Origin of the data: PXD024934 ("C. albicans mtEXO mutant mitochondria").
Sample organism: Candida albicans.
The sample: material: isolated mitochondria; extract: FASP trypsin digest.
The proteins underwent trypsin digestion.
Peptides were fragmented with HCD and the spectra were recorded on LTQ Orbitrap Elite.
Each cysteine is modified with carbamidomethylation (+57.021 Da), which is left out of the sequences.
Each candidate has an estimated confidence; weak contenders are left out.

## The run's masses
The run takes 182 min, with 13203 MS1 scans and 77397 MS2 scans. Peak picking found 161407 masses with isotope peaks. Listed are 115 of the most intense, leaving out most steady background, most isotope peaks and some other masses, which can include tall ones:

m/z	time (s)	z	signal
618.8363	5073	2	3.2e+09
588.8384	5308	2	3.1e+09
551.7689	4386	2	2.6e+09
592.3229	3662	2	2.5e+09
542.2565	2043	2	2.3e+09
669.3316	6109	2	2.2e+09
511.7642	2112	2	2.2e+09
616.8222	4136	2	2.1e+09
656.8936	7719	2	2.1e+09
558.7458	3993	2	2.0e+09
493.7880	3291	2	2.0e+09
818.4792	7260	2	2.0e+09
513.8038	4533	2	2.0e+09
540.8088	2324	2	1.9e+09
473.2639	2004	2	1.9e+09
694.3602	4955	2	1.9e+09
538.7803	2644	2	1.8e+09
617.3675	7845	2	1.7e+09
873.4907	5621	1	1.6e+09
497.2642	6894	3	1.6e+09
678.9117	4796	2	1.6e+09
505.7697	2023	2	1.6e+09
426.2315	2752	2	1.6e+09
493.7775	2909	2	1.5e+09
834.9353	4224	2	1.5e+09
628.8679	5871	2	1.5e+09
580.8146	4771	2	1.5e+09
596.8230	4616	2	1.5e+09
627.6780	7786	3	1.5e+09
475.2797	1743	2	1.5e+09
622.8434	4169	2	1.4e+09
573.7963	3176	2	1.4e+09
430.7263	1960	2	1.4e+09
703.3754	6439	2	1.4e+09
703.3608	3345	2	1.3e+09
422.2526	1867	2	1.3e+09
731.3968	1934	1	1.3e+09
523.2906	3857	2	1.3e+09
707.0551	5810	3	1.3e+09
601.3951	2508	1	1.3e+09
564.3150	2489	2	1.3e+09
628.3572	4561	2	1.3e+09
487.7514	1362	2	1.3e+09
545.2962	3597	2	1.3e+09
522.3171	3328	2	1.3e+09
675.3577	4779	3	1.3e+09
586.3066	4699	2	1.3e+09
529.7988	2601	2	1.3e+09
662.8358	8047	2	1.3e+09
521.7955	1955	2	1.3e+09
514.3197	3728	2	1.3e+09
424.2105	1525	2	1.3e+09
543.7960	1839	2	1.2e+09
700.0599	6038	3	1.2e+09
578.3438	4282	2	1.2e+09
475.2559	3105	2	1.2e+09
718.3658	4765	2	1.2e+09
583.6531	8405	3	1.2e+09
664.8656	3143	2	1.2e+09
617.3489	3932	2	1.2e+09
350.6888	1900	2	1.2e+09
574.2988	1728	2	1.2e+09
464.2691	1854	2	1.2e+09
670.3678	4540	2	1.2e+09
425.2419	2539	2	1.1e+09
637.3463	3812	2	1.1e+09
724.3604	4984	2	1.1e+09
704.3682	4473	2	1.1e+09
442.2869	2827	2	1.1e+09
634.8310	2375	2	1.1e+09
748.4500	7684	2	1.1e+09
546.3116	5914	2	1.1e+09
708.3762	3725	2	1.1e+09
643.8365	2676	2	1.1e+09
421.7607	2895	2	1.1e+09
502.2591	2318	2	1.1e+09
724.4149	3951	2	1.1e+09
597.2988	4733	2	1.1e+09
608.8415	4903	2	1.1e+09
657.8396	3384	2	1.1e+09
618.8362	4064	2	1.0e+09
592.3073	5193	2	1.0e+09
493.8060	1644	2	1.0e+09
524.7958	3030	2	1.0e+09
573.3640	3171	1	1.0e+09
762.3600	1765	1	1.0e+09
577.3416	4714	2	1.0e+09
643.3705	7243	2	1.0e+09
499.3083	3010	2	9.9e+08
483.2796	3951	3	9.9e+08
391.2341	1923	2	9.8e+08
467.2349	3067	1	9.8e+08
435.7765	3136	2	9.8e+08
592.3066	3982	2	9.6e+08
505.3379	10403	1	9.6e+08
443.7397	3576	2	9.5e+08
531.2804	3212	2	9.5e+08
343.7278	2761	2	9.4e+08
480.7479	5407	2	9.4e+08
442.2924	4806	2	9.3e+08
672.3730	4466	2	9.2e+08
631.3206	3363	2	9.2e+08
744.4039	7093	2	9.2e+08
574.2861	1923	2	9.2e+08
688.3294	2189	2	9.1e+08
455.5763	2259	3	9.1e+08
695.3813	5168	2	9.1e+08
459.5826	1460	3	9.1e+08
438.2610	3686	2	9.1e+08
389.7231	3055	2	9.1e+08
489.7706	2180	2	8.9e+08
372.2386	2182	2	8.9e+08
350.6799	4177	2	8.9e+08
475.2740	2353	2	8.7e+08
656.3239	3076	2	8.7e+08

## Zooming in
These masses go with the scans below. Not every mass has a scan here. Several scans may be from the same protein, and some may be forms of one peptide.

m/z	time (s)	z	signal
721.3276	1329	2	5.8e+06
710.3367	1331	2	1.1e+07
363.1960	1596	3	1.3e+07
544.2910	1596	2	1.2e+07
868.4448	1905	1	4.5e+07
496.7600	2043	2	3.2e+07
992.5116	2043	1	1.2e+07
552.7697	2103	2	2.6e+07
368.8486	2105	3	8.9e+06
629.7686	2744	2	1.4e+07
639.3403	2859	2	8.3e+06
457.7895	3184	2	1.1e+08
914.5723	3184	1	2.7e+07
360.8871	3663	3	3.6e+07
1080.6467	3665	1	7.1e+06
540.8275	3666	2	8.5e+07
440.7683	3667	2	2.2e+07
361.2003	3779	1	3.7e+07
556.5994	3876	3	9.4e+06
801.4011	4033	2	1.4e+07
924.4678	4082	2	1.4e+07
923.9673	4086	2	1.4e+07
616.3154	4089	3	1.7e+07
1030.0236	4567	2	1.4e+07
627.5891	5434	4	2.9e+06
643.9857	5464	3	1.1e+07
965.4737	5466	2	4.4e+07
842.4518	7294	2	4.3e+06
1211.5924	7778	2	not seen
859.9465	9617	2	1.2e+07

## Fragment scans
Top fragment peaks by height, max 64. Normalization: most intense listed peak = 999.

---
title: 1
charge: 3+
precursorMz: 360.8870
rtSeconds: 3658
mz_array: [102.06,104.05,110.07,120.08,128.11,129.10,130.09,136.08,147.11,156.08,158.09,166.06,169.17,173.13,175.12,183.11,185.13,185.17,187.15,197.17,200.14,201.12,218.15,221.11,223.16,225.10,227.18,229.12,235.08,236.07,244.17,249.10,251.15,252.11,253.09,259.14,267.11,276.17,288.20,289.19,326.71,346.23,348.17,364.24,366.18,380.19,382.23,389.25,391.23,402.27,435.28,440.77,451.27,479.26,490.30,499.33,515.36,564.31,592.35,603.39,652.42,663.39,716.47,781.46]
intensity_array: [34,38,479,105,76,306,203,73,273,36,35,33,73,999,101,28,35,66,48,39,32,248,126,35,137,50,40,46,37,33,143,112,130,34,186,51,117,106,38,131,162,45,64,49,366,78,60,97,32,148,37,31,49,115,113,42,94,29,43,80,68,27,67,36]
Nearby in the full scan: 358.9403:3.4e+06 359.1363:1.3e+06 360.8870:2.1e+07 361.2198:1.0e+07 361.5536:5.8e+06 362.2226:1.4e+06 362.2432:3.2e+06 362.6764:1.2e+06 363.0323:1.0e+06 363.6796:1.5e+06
Peak identities: y1 at 147.11, y2 at 218.15, y3 at 289.19, y4 at 402.27, y5 at 515.36, y6 at 652.42, y6^2 at 326.71, y7 at 781.46, y7^2 at 391.23, y8^2 at 440.77, b2 at 201.12, y1-H2O at 129.10, y1-NH3 at 130.09, y2-H2O at 200.14, y7-H2O^2 at 382.23, b2-H2O at 183.11, a2 at 173.13, int. IA at 185.13, int. HI-CO at 223.16, int. II at 227.18, int. EH-H2O at 249.10, int. HI at 251.15, int. EH at 267.11, int. HII at 364.24, int. EHI at 380.19, int. HIIA at 435.28, E immonium at 102.06, H immonium at 110.07
Best hit: SLVEHIIAAK (0.99)
Apparently also in the isolation window: IDHLLTLTR, 3+, precursor 361.22. Ions: y1 at 175.12, b2 at 229.12, y2 at 276.17, b3 at 366.18, y3 at 389.25, b4 at 479.26, y4 at 490.30, b5 at 592.35, y5 at 603.39, y6 at 716.47

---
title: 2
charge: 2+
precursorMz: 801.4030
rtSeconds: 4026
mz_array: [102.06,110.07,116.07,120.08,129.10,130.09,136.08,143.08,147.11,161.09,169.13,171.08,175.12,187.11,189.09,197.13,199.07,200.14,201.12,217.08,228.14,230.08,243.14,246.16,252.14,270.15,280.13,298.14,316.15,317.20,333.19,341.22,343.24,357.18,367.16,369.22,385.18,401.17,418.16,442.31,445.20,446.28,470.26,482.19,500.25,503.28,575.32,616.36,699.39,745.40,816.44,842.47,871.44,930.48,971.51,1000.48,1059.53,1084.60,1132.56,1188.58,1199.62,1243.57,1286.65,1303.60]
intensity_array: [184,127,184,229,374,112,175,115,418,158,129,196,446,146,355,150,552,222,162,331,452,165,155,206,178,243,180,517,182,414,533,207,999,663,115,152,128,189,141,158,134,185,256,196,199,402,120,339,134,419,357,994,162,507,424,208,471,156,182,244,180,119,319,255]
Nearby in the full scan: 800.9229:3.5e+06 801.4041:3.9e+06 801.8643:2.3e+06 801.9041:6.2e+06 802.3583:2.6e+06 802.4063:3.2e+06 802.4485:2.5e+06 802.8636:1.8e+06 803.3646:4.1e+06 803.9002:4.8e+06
Peak identities: y1 at 147.11, y3 at 343.24, y4 at 442.31, y8 at 842.47, y9 at 971.51, y11 at 1199.62, y12 at 1286.65, b2 at 217.08, b3 at 316.15, y1-H2O at 129.10, y1-NH3 at 130.09, b2-H2O at 199.07, b3-H2O at 298.14, b4-H2O at 385.18, a1 at 102.06, a2 at 189.09, int. EPSS at 401.17, int. SDIE at 445.20
Best hit: ESVSDIEPSSEVPVK (0.99)
Apparently also in the isolation window: SGSQNEEGDFTYLR, 2+, precursor 801.86. Ions: y1 at 175.12, y5 at 699.39, y7 at 871.44, y8 at 1000.48, y10 at 1243.57

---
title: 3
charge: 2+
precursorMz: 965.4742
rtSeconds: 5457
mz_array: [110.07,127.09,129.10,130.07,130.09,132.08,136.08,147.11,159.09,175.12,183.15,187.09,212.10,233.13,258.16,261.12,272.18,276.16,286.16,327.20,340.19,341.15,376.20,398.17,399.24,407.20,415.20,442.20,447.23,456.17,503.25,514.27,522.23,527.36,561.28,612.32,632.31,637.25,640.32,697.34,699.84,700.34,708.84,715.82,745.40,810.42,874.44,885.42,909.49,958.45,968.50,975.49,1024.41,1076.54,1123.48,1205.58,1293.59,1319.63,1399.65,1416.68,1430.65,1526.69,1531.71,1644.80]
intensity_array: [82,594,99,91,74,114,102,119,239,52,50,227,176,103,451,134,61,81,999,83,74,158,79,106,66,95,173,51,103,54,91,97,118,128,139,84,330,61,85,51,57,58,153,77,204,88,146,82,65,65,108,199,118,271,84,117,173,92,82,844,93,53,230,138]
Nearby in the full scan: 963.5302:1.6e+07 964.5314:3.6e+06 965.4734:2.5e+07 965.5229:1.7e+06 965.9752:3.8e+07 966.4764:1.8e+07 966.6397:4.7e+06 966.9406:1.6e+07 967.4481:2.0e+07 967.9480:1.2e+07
Peak identities: y1 at 175.12, y3 at 376.20, y4 at 447.23, y5 at 561.28, y6 at 632.31, y7 at 745.40, y8 at 874.44, y9 at 975.49, y10 at 1076.54, y11 at 1205.58, y12 at 1319.63, y13 at 1416.68, y13^2 at 708.84, y14 at 1531.71, y15 at 1644.80, b2 at 286.16, b3 at 399.24, b4 at 514.27, y13-NH3 at 1399.65, y13-H2O^2 at 699.84, a2 at 258.16, int. PN at 212.10, int. PNE at 341.15, int. WLD at 415.20, int. PNET at 442.20, int. DPNE at 456.17, W immonium at 159.09, y13-H2O^2 13C at 700.34
Best hit: VWLDPNETTEIANANSR (0.99)

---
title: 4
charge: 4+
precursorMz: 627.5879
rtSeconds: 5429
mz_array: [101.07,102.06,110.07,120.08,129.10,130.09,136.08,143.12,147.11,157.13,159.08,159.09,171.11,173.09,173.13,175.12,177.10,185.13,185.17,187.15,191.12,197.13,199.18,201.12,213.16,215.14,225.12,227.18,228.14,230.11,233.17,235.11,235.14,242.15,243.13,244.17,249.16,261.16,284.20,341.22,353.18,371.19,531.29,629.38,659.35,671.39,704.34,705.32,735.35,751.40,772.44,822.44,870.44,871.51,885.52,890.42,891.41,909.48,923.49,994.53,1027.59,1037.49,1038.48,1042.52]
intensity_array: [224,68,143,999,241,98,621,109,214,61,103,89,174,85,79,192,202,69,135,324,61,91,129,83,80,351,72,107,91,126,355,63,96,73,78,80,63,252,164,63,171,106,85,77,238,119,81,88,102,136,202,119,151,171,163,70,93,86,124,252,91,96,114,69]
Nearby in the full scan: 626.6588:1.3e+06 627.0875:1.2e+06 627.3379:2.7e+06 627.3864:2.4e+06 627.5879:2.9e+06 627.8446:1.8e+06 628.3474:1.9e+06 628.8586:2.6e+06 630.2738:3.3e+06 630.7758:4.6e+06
Peak identities: no ion series assigned
Best hit: unknown

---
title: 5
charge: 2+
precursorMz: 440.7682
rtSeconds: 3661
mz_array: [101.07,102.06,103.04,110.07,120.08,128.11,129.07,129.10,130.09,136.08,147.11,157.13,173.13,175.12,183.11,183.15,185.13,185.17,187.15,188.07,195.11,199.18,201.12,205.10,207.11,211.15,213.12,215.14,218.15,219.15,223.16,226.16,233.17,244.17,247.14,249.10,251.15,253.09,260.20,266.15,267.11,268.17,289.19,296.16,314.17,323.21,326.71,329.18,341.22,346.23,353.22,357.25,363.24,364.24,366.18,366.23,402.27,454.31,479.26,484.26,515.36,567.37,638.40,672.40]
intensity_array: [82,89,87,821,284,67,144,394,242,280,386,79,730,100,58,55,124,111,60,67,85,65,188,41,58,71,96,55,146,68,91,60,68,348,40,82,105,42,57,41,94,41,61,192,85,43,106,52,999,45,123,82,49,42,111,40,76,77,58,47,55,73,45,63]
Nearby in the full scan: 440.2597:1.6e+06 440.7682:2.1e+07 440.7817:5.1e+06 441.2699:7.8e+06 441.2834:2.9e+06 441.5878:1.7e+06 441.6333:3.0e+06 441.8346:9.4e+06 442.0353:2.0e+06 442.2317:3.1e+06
Compared with scan 1, this peptide measures about 200.12 Da lighter. Recurring here: that scan's y1, y2, y3, y4, y5 and y6^2.
Peak identities: y1 at 147.11, y2 at 218.15, y3 at 289.19, y4 at 402.27, y5 at 515.36, y6^2 at 326.71, b3 at 366.18, b4 at 479.26, y1-H2O at 129.10, y1-NH3 at 130.09, a2 at 201.12, int. HII at 364.24, E immonium at 102.06, H immonium at 110.07
Best hit: VEHIIAAK (0.99)

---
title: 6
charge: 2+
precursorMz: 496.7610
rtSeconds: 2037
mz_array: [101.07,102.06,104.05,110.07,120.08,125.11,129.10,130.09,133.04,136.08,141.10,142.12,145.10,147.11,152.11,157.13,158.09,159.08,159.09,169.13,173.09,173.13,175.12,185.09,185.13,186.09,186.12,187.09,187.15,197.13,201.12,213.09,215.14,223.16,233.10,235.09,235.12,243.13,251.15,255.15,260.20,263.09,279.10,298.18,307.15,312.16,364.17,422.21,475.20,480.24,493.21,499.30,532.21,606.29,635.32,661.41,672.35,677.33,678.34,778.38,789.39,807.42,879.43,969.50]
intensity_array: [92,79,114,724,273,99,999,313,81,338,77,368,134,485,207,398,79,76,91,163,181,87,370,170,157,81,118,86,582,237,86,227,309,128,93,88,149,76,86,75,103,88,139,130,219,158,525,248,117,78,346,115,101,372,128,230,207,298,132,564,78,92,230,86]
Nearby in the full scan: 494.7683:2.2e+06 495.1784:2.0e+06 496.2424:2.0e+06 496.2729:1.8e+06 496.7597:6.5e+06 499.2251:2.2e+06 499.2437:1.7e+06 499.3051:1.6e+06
Peak identities: y1 at 147.11, y2 at 307.15, y3 at 364.17, y4 at 493.21, y5 at 606.29, y6 at 677.33, y7 at 778.38, y8 at 879.43, b2 at 215.14, y1-H2O at 129.10, y1-NH3 at 130.09, y4-H2O at 475.20, b2-H2O at 197.13, b3-H2O at 298.18, a2 at 187.15, E immonium at 102.06, C(cam) immonium at 133.04
Best hit: LTTALEGCK (0.99)

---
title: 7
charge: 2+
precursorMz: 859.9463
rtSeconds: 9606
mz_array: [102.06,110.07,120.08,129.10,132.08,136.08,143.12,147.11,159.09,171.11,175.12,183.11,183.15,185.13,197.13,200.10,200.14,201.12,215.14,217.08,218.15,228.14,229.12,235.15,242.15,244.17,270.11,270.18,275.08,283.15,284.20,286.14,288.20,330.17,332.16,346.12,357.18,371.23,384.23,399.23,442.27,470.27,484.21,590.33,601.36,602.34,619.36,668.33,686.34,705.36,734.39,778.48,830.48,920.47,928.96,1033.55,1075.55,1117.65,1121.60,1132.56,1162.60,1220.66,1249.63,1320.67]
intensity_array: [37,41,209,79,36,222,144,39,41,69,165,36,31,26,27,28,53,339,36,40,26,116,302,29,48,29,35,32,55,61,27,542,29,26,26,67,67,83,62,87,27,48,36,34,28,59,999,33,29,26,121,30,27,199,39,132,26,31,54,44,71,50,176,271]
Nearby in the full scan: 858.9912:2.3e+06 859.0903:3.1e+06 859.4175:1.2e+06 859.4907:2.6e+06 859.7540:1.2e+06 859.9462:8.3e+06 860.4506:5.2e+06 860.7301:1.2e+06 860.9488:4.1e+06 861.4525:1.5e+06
Peak identities: y1 at 175.12, y2 at 288.20, y5 at 619.36, y6 at 734.39, y7 at 920.47, y8 at 1033.55, y9 at 1162.60, y10 at 1249.63, y11 at 1320.67, b2 at 229.12, b3 at 286.14, b4 at 399.23, b5 at 470.27, b7 at 686.34, y5-NH3 at 602.34, b7-H2O at 668.33, a2 at 201.12, a4 at 371.23, a5 at 442.27, int. LG-CO at 143.12, int. LG at 171.11, int. IA at 185.13, int. SE at 217.08, int. GIA at 242.15, int. LGI at 284.20, int. SEL at 330.17, int. PSF at 332.16, E immonium at 102.06, F immonium at 120.08, W immonium at 159.09
Best hit: DLGIASELWDPSFIR (0.99)

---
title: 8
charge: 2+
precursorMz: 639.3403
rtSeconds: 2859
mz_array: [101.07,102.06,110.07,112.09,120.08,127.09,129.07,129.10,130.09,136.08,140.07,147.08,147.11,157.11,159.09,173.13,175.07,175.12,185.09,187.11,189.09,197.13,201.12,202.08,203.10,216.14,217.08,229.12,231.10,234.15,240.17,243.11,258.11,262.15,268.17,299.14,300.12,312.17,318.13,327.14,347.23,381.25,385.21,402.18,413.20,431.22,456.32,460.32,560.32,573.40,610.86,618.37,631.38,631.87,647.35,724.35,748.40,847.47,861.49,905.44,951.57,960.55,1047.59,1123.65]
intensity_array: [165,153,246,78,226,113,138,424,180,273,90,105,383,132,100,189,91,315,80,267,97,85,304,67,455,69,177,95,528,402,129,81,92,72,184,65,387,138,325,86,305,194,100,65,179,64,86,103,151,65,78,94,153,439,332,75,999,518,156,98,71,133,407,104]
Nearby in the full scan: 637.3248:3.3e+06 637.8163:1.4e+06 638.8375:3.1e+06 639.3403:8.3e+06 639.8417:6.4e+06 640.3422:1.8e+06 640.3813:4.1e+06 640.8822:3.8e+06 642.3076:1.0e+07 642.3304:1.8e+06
Peak identities: y1 at 175.12, y2 at 262.15, y5 at 560.32, y6 at 647.35, y7 at 748.40, y8 at 847.47, y9 at 960.55, y10 at 1047.59, b2 at 231.10, b3 at 318.13, b4 at 431.22, y1-H2O at 157.11, b3-H2O at 300.12, b4-H2O at 413.20, a2 at 203.10, Q immonium at 101.07, E immonium at 102.06, R-NH3 immonium at 112.09
Best hit: TESLVTSGQISR (0.99)

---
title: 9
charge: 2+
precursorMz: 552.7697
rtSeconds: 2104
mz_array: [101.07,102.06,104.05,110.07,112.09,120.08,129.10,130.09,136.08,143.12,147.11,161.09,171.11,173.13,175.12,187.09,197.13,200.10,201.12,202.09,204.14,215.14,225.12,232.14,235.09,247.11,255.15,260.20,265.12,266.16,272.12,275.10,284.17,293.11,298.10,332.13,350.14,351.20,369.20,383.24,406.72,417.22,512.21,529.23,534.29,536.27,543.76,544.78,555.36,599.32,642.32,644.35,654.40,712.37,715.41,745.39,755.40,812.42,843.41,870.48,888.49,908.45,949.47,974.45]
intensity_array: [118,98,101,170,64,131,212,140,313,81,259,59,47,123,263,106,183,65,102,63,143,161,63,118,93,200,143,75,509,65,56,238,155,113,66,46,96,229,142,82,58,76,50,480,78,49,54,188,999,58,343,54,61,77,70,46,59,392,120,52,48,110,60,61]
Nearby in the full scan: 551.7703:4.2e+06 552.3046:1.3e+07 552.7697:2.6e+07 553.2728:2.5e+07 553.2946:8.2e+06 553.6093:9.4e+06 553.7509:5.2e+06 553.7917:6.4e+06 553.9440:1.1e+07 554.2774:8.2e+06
Peak identities: y1 at 175.12, y2 at 232.14, y3 at 369.20, y4 at 529.23, y4^2 at 265.12, y5 at 642.32, y6 at 755.40, y7 at 812.42, y7^2 at 406.72, b2 at 293.11, b3 at 350.14, y4-NH3 at 512.21, b2-H2O at 275.10, b3-H2O at 332.13, a1 at 102.06, prec-H2O^2 at 543.76, H immonium at 110.07, R-NH3 immonium at 112.09, Y immonium at 136.08
Best hit: EYGLICHGR (0.99)

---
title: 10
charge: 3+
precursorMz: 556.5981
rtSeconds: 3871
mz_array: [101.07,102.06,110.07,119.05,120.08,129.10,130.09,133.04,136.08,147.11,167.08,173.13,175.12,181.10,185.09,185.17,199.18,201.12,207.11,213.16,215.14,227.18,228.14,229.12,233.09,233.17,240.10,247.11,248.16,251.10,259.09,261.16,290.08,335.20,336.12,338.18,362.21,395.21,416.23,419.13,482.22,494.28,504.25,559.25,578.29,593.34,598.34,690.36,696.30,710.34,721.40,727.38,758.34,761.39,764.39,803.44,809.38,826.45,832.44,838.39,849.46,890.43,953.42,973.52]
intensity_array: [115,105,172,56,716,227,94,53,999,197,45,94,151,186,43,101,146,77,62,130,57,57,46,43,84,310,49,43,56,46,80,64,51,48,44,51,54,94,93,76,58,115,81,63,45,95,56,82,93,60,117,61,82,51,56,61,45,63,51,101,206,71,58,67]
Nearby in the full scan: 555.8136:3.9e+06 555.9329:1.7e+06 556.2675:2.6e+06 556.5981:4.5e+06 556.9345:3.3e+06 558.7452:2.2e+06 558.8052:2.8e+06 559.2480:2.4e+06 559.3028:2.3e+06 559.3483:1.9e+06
Peak identities: y1 at 147.11, y2 at 248.16, y3 at 362.21, y5 at 598.34, y6 at 727.38, y7 at 826.45, y8 at 973.52, y1-H2O at 129.10, y1-NH3 at 130.09, int. CEE at 419.13, E immonium at 102.06, H immonium at 110.07, F immonium at 120.08, C(cam) immonium at 133.04, Y immonium at 136.08
Best hit: YCEEIFVEHVNTK (0.99)
Apparently also in the isolation window: FIQQVVGYR, 2+, precursor 555.31. Ions: y1 at 175.12, b2 at 261.16, y2 at 338.18, y3 at 395.21, y4 at 494.28, y5 at 593.34, y6 at 721.40, y7 at 849.46

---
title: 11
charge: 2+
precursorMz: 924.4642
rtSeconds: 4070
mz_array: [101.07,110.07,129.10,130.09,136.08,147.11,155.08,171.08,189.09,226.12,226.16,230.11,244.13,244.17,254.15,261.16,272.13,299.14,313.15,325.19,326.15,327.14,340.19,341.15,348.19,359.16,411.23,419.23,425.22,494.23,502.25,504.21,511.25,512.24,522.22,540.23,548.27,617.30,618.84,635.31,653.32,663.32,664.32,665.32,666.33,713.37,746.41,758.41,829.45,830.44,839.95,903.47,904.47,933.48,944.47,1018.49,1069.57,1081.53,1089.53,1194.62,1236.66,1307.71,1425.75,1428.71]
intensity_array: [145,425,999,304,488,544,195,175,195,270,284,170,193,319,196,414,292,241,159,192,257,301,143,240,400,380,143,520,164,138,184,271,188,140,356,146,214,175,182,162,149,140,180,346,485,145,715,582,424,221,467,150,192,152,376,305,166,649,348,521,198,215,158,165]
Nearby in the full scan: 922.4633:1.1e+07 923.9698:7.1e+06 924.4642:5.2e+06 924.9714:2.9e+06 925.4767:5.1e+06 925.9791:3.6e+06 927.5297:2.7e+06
Peak identities: y1 at 147.11, y2 at 261.16, y3 at 348.19, y4 at 419.23, y5 at 548.27, y7 at 758.41, y8 at 829.45, y9 at 944.47, y10 at 1081.53, y11 at 1194.62, y12 at 1307.71, b2 at 189.09, b5 at 540.23, b6 at 653.32, b8 at 903.47, b9 at 1018.49, b10 at 1089.53, b13 at 1428.71, y1-H2O at 129.10, y1-NH3 at 130.09, y2-NH3 at 244.13, b2-H2O at 171.08, b3-H2O at 272.13, b4-H2O at 359.16, b5-H2O at 522.22, b6-H2O at 635.31, a5 at 512.24, int. PLE at 340.19, int. APLE at 411.23, H immonium at 110.07, Y immonium at 136.08, b8 13C at 904.47
Best hit: STTSYILHDAPLEASNK picked at isotope +1 (0.99)

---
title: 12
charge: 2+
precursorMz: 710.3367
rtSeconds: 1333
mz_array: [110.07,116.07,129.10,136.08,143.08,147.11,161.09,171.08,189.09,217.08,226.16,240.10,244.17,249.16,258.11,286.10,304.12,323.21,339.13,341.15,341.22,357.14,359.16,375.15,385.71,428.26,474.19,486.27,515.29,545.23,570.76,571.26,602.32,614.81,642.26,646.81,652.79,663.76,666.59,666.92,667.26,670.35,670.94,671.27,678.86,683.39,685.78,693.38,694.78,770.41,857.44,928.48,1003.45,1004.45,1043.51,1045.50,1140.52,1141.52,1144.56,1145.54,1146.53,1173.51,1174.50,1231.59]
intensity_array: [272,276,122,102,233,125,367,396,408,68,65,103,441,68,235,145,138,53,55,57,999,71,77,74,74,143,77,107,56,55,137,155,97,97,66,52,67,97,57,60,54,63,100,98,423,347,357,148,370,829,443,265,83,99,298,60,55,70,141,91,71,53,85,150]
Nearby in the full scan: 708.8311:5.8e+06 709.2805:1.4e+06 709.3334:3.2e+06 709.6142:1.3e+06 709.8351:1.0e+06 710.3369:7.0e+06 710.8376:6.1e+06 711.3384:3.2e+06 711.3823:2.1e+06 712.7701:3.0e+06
Peak identities: y1 at 147.11, y2 at 244.17, y3 at 341.22, y4 at 428.26, y5 at 515.29, y6 at 602.32, y8 at 770.41, y8^2 at 385.71, y9 at 857.44, y10 at 928.48, y11 at 1043.51, y12 at 1144.56, y13 at 1231.59, b2 at 189.09, y1-H2O at 129.10, y2-H2O at 226.16, y3-H2O at 323.21, b2-H2O at 171.08, b3-H2O at 258.11, b4-H2O at 359.16, b5-H2O at 474.19, b6-H2O at 545.23, a2 at 161.09, int. TD at 217.08, int. STD-H2O at 286.10, int. STD at 304.12, int. STDA at 375.15
Best hit: STSTDASPASSSPPK (0.99)

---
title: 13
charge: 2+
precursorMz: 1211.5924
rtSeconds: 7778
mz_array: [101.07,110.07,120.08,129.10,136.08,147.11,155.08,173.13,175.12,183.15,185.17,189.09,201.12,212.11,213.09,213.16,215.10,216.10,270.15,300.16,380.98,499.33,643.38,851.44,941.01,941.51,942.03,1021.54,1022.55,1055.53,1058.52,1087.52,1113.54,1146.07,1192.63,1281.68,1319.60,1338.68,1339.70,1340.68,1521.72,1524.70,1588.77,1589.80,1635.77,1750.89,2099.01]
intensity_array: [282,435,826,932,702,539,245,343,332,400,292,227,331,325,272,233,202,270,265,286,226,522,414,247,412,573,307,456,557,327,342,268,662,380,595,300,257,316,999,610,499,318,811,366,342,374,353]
Peak identities: no ion series assigned
Best hit: unassigned

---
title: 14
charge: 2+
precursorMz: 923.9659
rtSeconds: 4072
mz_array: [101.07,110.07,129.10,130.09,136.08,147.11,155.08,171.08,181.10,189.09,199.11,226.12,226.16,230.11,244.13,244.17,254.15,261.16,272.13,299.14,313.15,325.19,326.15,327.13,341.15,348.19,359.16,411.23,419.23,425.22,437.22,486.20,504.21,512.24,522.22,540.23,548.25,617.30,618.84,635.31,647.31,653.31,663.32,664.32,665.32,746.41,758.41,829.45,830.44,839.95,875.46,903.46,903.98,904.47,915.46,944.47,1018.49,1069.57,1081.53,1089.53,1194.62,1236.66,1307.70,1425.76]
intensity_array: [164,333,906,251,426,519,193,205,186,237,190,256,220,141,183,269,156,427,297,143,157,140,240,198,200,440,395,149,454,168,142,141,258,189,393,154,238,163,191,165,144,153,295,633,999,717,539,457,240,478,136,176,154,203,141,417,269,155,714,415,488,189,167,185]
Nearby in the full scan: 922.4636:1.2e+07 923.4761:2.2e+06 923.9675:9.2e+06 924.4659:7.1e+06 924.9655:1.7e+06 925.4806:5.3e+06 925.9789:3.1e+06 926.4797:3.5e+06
Peak identities: y1 at 147.11, y2 at 261.16, y3 at 348.19, y4 at 419.23, y7 at 758.41, y8 at 829.45, y9 at 944.47, y10 at 1081.53, y11 at 1194.62, y12 at 1307.70, b2 at 189.09, b5 at 540.23, b6 at 653.31, b8 at 903.46, b9 at 1018.49, b10 at 1089.53, y1-H2O at 129.10, y1-NH3 at 130.09, y2-NH3 at 244.13, b2-H2O at 171.08, b3-H2O at 272.13, b4-H2O at 359.16, b5-H2O at 522.22, b6-H2O at 635.31, a5 at 512.24, a8 at 875.46, int. APLE at 411.23, int. LHDA at 437.22, H immonium at 110.07, Y immonium at 136.08, b8 13C at 904.47
Best hit: STTSYILHDAPLEASNK (0.99)

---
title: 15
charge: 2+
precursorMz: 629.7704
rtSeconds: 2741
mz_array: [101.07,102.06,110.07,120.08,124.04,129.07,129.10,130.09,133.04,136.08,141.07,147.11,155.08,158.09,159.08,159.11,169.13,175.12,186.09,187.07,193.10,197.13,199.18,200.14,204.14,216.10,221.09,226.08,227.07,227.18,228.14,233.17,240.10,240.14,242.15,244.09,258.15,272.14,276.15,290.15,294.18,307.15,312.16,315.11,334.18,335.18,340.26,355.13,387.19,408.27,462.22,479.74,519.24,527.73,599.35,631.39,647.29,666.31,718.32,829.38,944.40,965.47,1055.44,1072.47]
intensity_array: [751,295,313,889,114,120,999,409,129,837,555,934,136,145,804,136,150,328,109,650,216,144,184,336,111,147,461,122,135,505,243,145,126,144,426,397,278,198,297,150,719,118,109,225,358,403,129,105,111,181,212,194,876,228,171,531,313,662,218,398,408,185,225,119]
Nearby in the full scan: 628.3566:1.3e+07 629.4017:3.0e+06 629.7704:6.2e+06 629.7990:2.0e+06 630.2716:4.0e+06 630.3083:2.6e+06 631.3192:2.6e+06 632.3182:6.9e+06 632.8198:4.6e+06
Peak identities: y1 at 147.11, y2 at 276.15, y4 at 462.22, y5 at 519.24, y6 at 666.31, y7 at 829.38, y8 at 944.40, y9 at 1072.47, b2 at 187.07, y1-H2O at 129.10, y1-NH3 at 130.09, y2-H2O at 258.15, y3-H2O at 387.19, y9-NH3 at 1055.44, y9-H2O^2 at 527.73, a2 at 159.08, int. QD-CO at 216.10, int. QD at 244.09, Q immonium at 101.07, E immonium at 102.06, F immonium at 120.08, Y immonium at 136.08
Best hit: GEQDYFGGEEK (0.99)

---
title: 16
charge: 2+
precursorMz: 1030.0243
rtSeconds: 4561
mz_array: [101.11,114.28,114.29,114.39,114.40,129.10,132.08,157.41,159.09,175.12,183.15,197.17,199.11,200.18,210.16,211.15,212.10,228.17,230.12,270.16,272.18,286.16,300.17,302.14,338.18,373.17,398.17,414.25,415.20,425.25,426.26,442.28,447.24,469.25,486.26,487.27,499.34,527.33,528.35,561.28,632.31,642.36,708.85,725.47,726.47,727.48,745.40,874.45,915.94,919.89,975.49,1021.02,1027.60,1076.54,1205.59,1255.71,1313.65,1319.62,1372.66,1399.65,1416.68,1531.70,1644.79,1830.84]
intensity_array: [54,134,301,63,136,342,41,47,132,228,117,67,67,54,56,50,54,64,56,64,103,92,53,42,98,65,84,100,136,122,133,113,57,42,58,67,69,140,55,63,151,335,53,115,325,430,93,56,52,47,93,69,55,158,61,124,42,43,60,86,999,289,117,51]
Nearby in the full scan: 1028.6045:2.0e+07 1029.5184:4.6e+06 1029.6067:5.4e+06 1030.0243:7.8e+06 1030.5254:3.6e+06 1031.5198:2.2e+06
Peak identities: y1 at 175.12, y4 at 447.24, y5 at 561.28, y6 at 632.31, y7 at 745.40, y8 at 874.45, y9 at 975.49, y10 at 1076.54, y11 at 1205.59, y12 at 1319.62, y13 at 1416.68, y13^2 at 708.85, y14 at 1531.70, y15 at 1644.79, y16^2 at 915.94, b2 at 228.17, b3 at 414.25, b4 at 527.33, b5 at 642.36, b11 at 1313.65, y13-NH3 at 1399.65, b2-H2O at 210.16, b2-NH3 at 211.15, a1 at 101.11, a2 at 200.18, a4 at 499.34, prec-NH3^2 at 1021.02, int. PN at 212.10, int. WL-CO at 272.18, int. VW at 286.16, int. WL at 300.17, int. WLD at 415.20, W immonium at 159.09
Best hit: KVWLDPNETTEIANANSR picked at isotope +1 (0.99)

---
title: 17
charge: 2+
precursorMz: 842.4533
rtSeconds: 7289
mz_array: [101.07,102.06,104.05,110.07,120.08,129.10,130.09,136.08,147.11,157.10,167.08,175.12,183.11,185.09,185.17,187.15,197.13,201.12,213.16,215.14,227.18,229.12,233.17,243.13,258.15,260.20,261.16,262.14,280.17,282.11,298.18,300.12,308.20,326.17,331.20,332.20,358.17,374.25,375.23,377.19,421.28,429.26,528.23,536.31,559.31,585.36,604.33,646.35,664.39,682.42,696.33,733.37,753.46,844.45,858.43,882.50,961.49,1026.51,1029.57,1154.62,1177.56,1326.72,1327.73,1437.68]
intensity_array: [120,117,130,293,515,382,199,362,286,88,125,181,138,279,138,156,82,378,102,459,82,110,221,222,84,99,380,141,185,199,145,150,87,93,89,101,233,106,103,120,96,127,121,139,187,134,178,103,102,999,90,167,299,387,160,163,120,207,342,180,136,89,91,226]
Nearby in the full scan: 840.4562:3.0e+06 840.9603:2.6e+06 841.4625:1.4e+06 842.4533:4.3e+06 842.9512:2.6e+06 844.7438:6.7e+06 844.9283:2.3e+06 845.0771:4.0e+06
Peak identities: y1 at 147.11, y2 at 262.14, y3 at 375.23, y5 at 585.36, y6 at 682.42, y7 at 753.46, y8 at 882.50, y9 at 1029.57, y12 at 1326.72, b2 at 243.13, b3 at 358.17, y1-H2O at 129.10, y1-NH3 at 130.09, a2 at 215.14, int. PSL-H2O at 280.17, int. DPS-H2O at 282.11, int. PSL at 298.18, int. DPS at 300.12, int. PPL at 308.20, int. PPLI at 421.28, int. PPLID at 536.31, E immonium at 102.06, F immonium at 120.08
Best hit: LEDPSLFEAPPLIDK (0.99)

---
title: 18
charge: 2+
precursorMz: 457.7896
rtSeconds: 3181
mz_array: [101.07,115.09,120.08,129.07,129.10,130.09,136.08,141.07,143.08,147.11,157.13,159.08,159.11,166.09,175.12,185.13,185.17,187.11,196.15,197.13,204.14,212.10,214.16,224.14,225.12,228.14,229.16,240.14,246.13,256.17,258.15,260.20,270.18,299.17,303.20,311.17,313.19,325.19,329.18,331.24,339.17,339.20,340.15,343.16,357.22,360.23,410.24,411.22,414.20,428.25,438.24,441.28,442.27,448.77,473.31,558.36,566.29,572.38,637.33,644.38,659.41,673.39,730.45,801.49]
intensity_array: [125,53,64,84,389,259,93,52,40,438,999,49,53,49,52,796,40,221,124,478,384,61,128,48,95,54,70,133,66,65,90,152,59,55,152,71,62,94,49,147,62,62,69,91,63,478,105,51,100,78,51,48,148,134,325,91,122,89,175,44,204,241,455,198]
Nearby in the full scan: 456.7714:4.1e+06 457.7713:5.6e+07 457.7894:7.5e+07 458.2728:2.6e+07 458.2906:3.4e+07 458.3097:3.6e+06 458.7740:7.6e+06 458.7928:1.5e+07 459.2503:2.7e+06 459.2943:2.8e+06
Peak identities: y1 at 147.11, y2 at 204.14, y3 at 303.20, y4 at 360.23, y5 at 473.31, y6 at 572.38, y7 at 659.41, y8 at 730.45, y9 at 801.49, b2 at 185.13, b3 at 256.17, b5 at 442.27, y1-H2O at 129.10, y1-NH3 at 130.09, y2-NH3 at 187.11, y8-NH3^2 at 357.22, b4-H2O at 325.19, a2 at 157.13, int. AA-CO at 115.09, int. AS-H2O at 141.07, int. AA at 143.08, int. AS at 159.08, int. ASV-H2O at 240.14, int. ASV at 258.15, int. VIG at 270.18, int. AASV at 329.18
Best hit: LAASVIGVGK (0.99)

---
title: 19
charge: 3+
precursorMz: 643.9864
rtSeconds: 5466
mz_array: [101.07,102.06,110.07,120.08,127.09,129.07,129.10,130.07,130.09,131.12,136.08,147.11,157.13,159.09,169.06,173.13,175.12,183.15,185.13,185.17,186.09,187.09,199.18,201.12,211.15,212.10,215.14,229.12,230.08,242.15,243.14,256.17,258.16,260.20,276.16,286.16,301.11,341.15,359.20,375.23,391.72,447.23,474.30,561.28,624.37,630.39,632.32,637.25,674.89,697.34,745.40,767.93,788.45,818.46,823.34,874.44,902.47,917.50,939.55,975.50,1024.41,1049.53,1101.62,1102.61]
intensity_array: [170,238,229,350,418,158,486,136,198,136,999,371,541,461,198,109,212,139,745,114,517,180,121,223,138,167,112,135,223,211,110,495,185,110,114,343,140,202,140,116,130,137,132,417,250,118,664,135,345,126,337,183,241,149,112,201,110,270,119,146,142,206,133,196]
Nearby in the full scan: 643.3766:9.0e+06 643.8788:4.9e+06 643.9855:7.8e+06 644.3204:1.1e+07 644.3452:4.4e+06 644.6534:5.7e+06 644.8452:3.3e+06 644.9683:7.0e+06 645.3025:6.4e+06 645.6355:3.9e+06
Same neutral mass as scan 3, at another charge and at about the same time. The peaks in common include that scan's b2, y1, y4, y5, y6, y7, y8 and y9.
Peak identities: y1 at 175.12, y4 at 447.23, y5 at 561.28, y6 at 632.32, y7 at 745.40, y8 at 874.44, y9 at 975.50, b2 at 286.16, a2 at 258.16, int. PNE at 341.15, E immonium at 102.06, W immonium at 159.09
Best hit: VWLDPNETTEIANANSR (0.99)
Apparently also in the isolation window: IAALESAGVVVEK, 2+, precursor 643.38. Ions: y1 at 147.11, b2 at 185.13, b3 at 256.17, y3 at 375.23, y4 at 474.30, y6 at 630.39, y8 at 788.45, y9 at 917.50, y11 at 1101.62

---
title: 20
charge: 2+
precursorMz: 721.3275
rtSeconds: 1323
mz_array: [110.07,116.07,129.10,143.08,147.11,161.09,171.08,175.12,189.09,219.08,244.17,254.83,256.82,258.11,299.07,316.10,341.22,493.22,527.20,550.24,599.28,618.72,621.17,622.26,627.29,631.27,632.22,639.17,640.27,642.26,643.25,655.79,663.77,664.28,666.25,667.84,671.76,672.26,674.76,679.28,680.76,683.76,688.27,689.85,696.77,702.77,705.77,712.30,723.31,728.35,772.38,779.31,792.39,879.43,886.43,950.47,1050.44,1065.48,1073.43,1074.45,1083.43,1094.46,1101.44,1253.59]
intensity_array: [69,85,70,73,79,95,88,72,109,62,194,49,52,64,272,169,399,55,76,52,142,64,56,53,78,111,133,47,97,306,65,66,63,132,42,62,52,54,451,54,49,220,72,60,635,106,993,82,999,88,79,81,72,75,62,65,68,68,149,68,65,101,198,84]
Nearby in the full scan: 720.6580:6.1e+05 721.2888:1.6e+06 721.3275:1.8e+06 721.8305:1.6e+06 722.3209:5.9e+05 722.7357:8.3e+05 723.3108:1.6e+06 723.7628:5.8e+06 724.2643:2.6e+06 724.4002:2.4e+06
Peak identities: no ion series assigned
Best hit: no peptide assigned

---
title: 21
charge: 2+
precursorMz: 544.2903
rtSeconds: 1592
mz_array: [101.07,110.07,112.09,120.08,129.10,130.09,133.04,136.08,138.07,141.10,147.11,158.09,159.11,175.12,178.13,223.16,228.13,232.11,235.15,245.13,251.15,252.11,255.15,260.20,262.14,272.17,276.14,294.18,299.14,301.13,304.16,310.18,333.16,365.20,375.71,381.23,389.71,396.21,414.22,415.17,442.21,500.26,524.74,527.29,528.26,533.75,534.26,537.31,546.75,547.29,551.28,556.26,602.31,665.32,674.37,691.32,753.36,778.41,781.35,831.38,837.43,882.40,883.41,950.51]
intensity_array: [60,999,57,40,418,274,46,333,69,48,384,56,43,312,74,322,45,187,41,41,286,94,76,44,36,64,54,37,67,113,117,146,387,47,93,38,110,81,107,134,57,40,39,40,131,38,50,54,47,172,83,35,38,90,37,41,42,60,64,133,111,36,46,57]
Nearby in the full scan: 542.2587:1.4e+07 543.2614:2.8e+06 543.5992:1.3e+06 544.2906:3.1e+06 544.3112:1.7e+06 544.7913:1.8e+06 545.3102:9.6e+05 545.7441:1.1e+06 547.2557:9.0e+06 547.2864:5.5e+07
Peak identities: y1 at 147.11, y2 at 310.18, y4 at 537.31, y5 at 674.37, y6 at 837.43, y7 at 950.51, b2 at 251.15, b3 at 414.22, b4 at 551.28, b4^2 at 276.14, b5 at 665.32, b5^2 at 333.16, b6 at 778.41, b6^2 at 389.71, y1-H2O at 129.10, y1-NH3 at 130.09, b3-H2O at 396.21, a2 at 223.16, int. NL at 228.13, int. HN at 252.11, int. YH at 301.13, int. HNL at 365.20, int. YHN at 415.17, int. LYHN at 528.26, H immonium at 110.07, Y immonium at 136.08
Best hit: HLYHNLYK (0.99)

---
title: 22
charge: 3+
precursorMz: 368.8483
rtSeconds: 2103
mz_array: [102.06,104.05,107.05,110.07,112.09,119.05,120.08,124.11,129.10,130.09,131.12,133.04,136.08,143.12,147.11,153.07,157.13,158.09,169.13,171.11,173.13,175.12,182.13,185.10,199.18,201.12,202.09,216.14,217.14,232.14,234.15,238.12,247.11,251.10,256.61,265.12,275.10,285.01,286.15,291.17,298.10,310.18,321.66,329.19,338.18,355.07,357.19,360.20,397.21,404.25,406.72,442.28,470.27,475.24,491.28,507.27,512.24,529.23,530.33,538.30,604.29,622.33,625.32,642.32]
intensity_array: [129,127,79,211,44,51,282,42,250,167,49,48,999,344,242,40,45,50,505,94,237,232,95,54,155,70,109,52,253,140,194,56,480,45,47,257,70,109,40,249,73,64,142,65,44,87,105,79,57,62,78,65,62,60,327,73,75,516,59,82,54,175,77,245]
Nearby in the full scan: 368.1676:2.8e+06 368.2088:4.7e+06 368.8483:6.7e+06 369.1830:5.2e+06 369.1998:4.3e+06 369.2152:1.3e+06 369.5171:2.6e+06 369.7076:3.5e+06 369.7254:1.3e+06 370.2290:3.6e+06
The same neutral mass as scan 9, at another charge and at about the same time. The peaks in common include that scan's y1, y2, y4, y4^2, y5 and y7^2.
Peak identities: y1 at 175.12, y2 at 232.14, y3^2 at 185.10, y4 at 529.23, y4^2 at 265.12, y5 at 642.32, y5^2 at 321.66, y7^2 at 406.72, y1-NH3 at 158.09, y4-NH3^2 at 256.61, b2-H2O at 275.10, a1 at 102.06, H immonium at 110.07, R-NH3 immonium at 112.09, C(cam) immonium at 133.04, Y immonium at 136.08
Best hit: EYGLICHGR (0.99)

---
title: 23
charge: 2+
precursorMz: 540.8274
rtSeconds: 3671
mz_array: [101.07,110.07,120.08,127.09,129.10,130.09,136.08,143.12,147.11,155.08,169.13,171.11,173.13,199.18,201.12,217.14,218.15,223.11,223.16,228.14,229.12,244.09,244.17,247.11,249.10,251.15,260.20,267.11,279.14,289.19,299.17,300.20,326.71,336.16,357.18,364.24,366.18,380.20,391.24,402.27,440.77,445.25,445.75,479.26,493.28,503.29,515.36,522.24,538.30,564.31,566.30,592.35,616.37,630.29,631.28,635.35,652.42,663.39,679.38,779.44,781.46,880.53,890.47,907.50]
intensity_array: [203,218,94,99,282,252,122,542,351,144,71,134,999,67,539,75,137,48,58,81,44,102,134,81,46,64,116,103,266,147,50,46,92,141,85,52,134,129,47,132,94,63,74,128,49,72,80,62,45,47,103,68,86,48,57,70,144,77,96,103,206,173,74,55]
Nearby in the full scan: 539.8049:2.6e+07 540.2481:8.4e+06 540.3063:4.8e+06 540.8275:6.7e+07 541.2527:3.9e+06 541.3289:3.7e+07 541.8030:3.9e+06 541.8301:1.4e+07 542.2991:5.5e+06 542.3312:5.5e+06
The same neutral mass as scan 1, at another charge and at about the same time. Shared peaks include scan 1's y2, y3, y4, y5, y6, y6^2, y7 and y8^2.
Peak identities: y1 at 147.11, y2 at 218.15, y3 at 289.19, y4 at 402.27, y5 at 515.36, y6 at 652.42, y6^2 at 326.71, y7 at 781.46, y8 at 880.53, y8^2 at 440.77, b2 at 201.12, b3 at 300.20, b5 at 566.30, b6 at 679.38, y1-H2O at 129.10, y1-NH3 at 130.09, a2 at 173.13, a5 at 538.30, int. HI-CO at 223.16, int. VE at 229.12, int. EH-H2O at 249.10, int. HI at 251.15, int. EH at 267.11, int. HII at 364.24, int. VEH at 366.18, int. EHI at 380.20, int. LVEH at 479.26, int. EHII at 493.28, H immonium at 110.07
Best hit: SLVEHIIAAK (0.99)
Apparently also in the isolation window: AVQYLNEIK, 2+, precursor 539.30. Ions: b2 at 171.11, y2 at 260.20, b3 at 299.17, y4 at 503.29, y5 at 616.37, y6 at 779.44, y7 at 907.50

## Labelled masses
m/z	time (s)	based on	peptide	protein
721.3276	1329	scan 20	not assigned	-
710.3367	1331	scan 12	STSTDASPASSSPPK	MGM101
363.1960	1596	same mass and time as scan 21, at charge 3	HLYHNLYK	RPL19A
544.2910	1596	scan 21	HLYHNLYK	RPL19A
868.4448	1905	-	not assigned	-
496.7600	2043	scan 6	LTTALEGCK	MGM101
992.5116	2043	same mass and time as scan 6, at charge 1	LTTALEGCK	MGM101
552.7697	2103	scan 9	EYGLICHGR	MGM101
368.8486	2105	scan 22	EYGLICHGR	MGM101
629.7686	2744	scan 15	GEQDYFGGEEK	MGM101
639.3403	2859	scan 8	TESLVTSGQISR	MGM101
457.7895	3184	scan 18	LAASVIGVGK	RPL19A
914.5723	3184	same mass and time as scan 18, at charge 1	LAASVIGVGK	RPL19A
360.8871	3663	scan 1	SLVEHIIAAK	RPL19A
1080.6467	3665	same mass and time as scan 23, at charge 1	SLVEHIIAAK	RPL19A
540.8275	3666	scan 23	SLVEHIIAAK	RPL19A
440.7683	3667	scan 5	VEHIIAAK	RPL19A
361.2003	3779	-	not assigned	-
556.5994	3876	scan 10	YCEEIFVEHVNTK	MGM101
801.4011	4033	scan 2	ESVSDIEPSSEVPVK	MGM101
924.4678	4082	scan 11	STTSYILHDAPLEASNK picked at isotope +1	MGM101
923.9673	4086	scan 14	STTSYILHDAPLEASNK	MGM101
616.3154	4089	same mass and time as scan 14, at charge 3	STTSYILHDAPLEASNK	MGM101
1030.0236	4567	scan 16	KVWLDPNETTEIANANSR picked at isotope +1	RPL19A
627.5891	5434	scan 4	not assigned	-
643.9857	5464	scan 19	VWLDPNETTEIANANSR	RPL19A
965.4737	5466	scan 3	VWLDPNETTEIANANSR	RPL19A
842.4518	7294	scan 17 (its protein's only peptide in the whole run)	LEDPSLFEAPPLIDK	Fungal Zn(2)-Cys(6) binuclear cluster domain family protein (A0A8H6F2H5) (rests on one peptide)
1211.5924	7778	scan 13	not assigned	-
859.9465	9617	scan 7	DLGIASELWDPSFIR	MGM101

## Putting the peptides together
- Scans 1, 3, 5, 16, 18, 19, 21 and 23: 6 peptides of Large ribosomal subunit protein eL19 (RPL19A, A0A1D8PK40). These scans cover residues 10-19, 21-38, 118-125 and 137-146 of its 190 residues.
- Scans 2, 6, 7, 8, 9, 10, 11, 12, 14, 15 and 22: 9 peptides of Mitochondrial genome maintenance protein MGM101 (MGM101, Q5AI97). These scans cover residues 49-95, 166-186, 193-212, 222-236 and 242-254 of its 275 residues.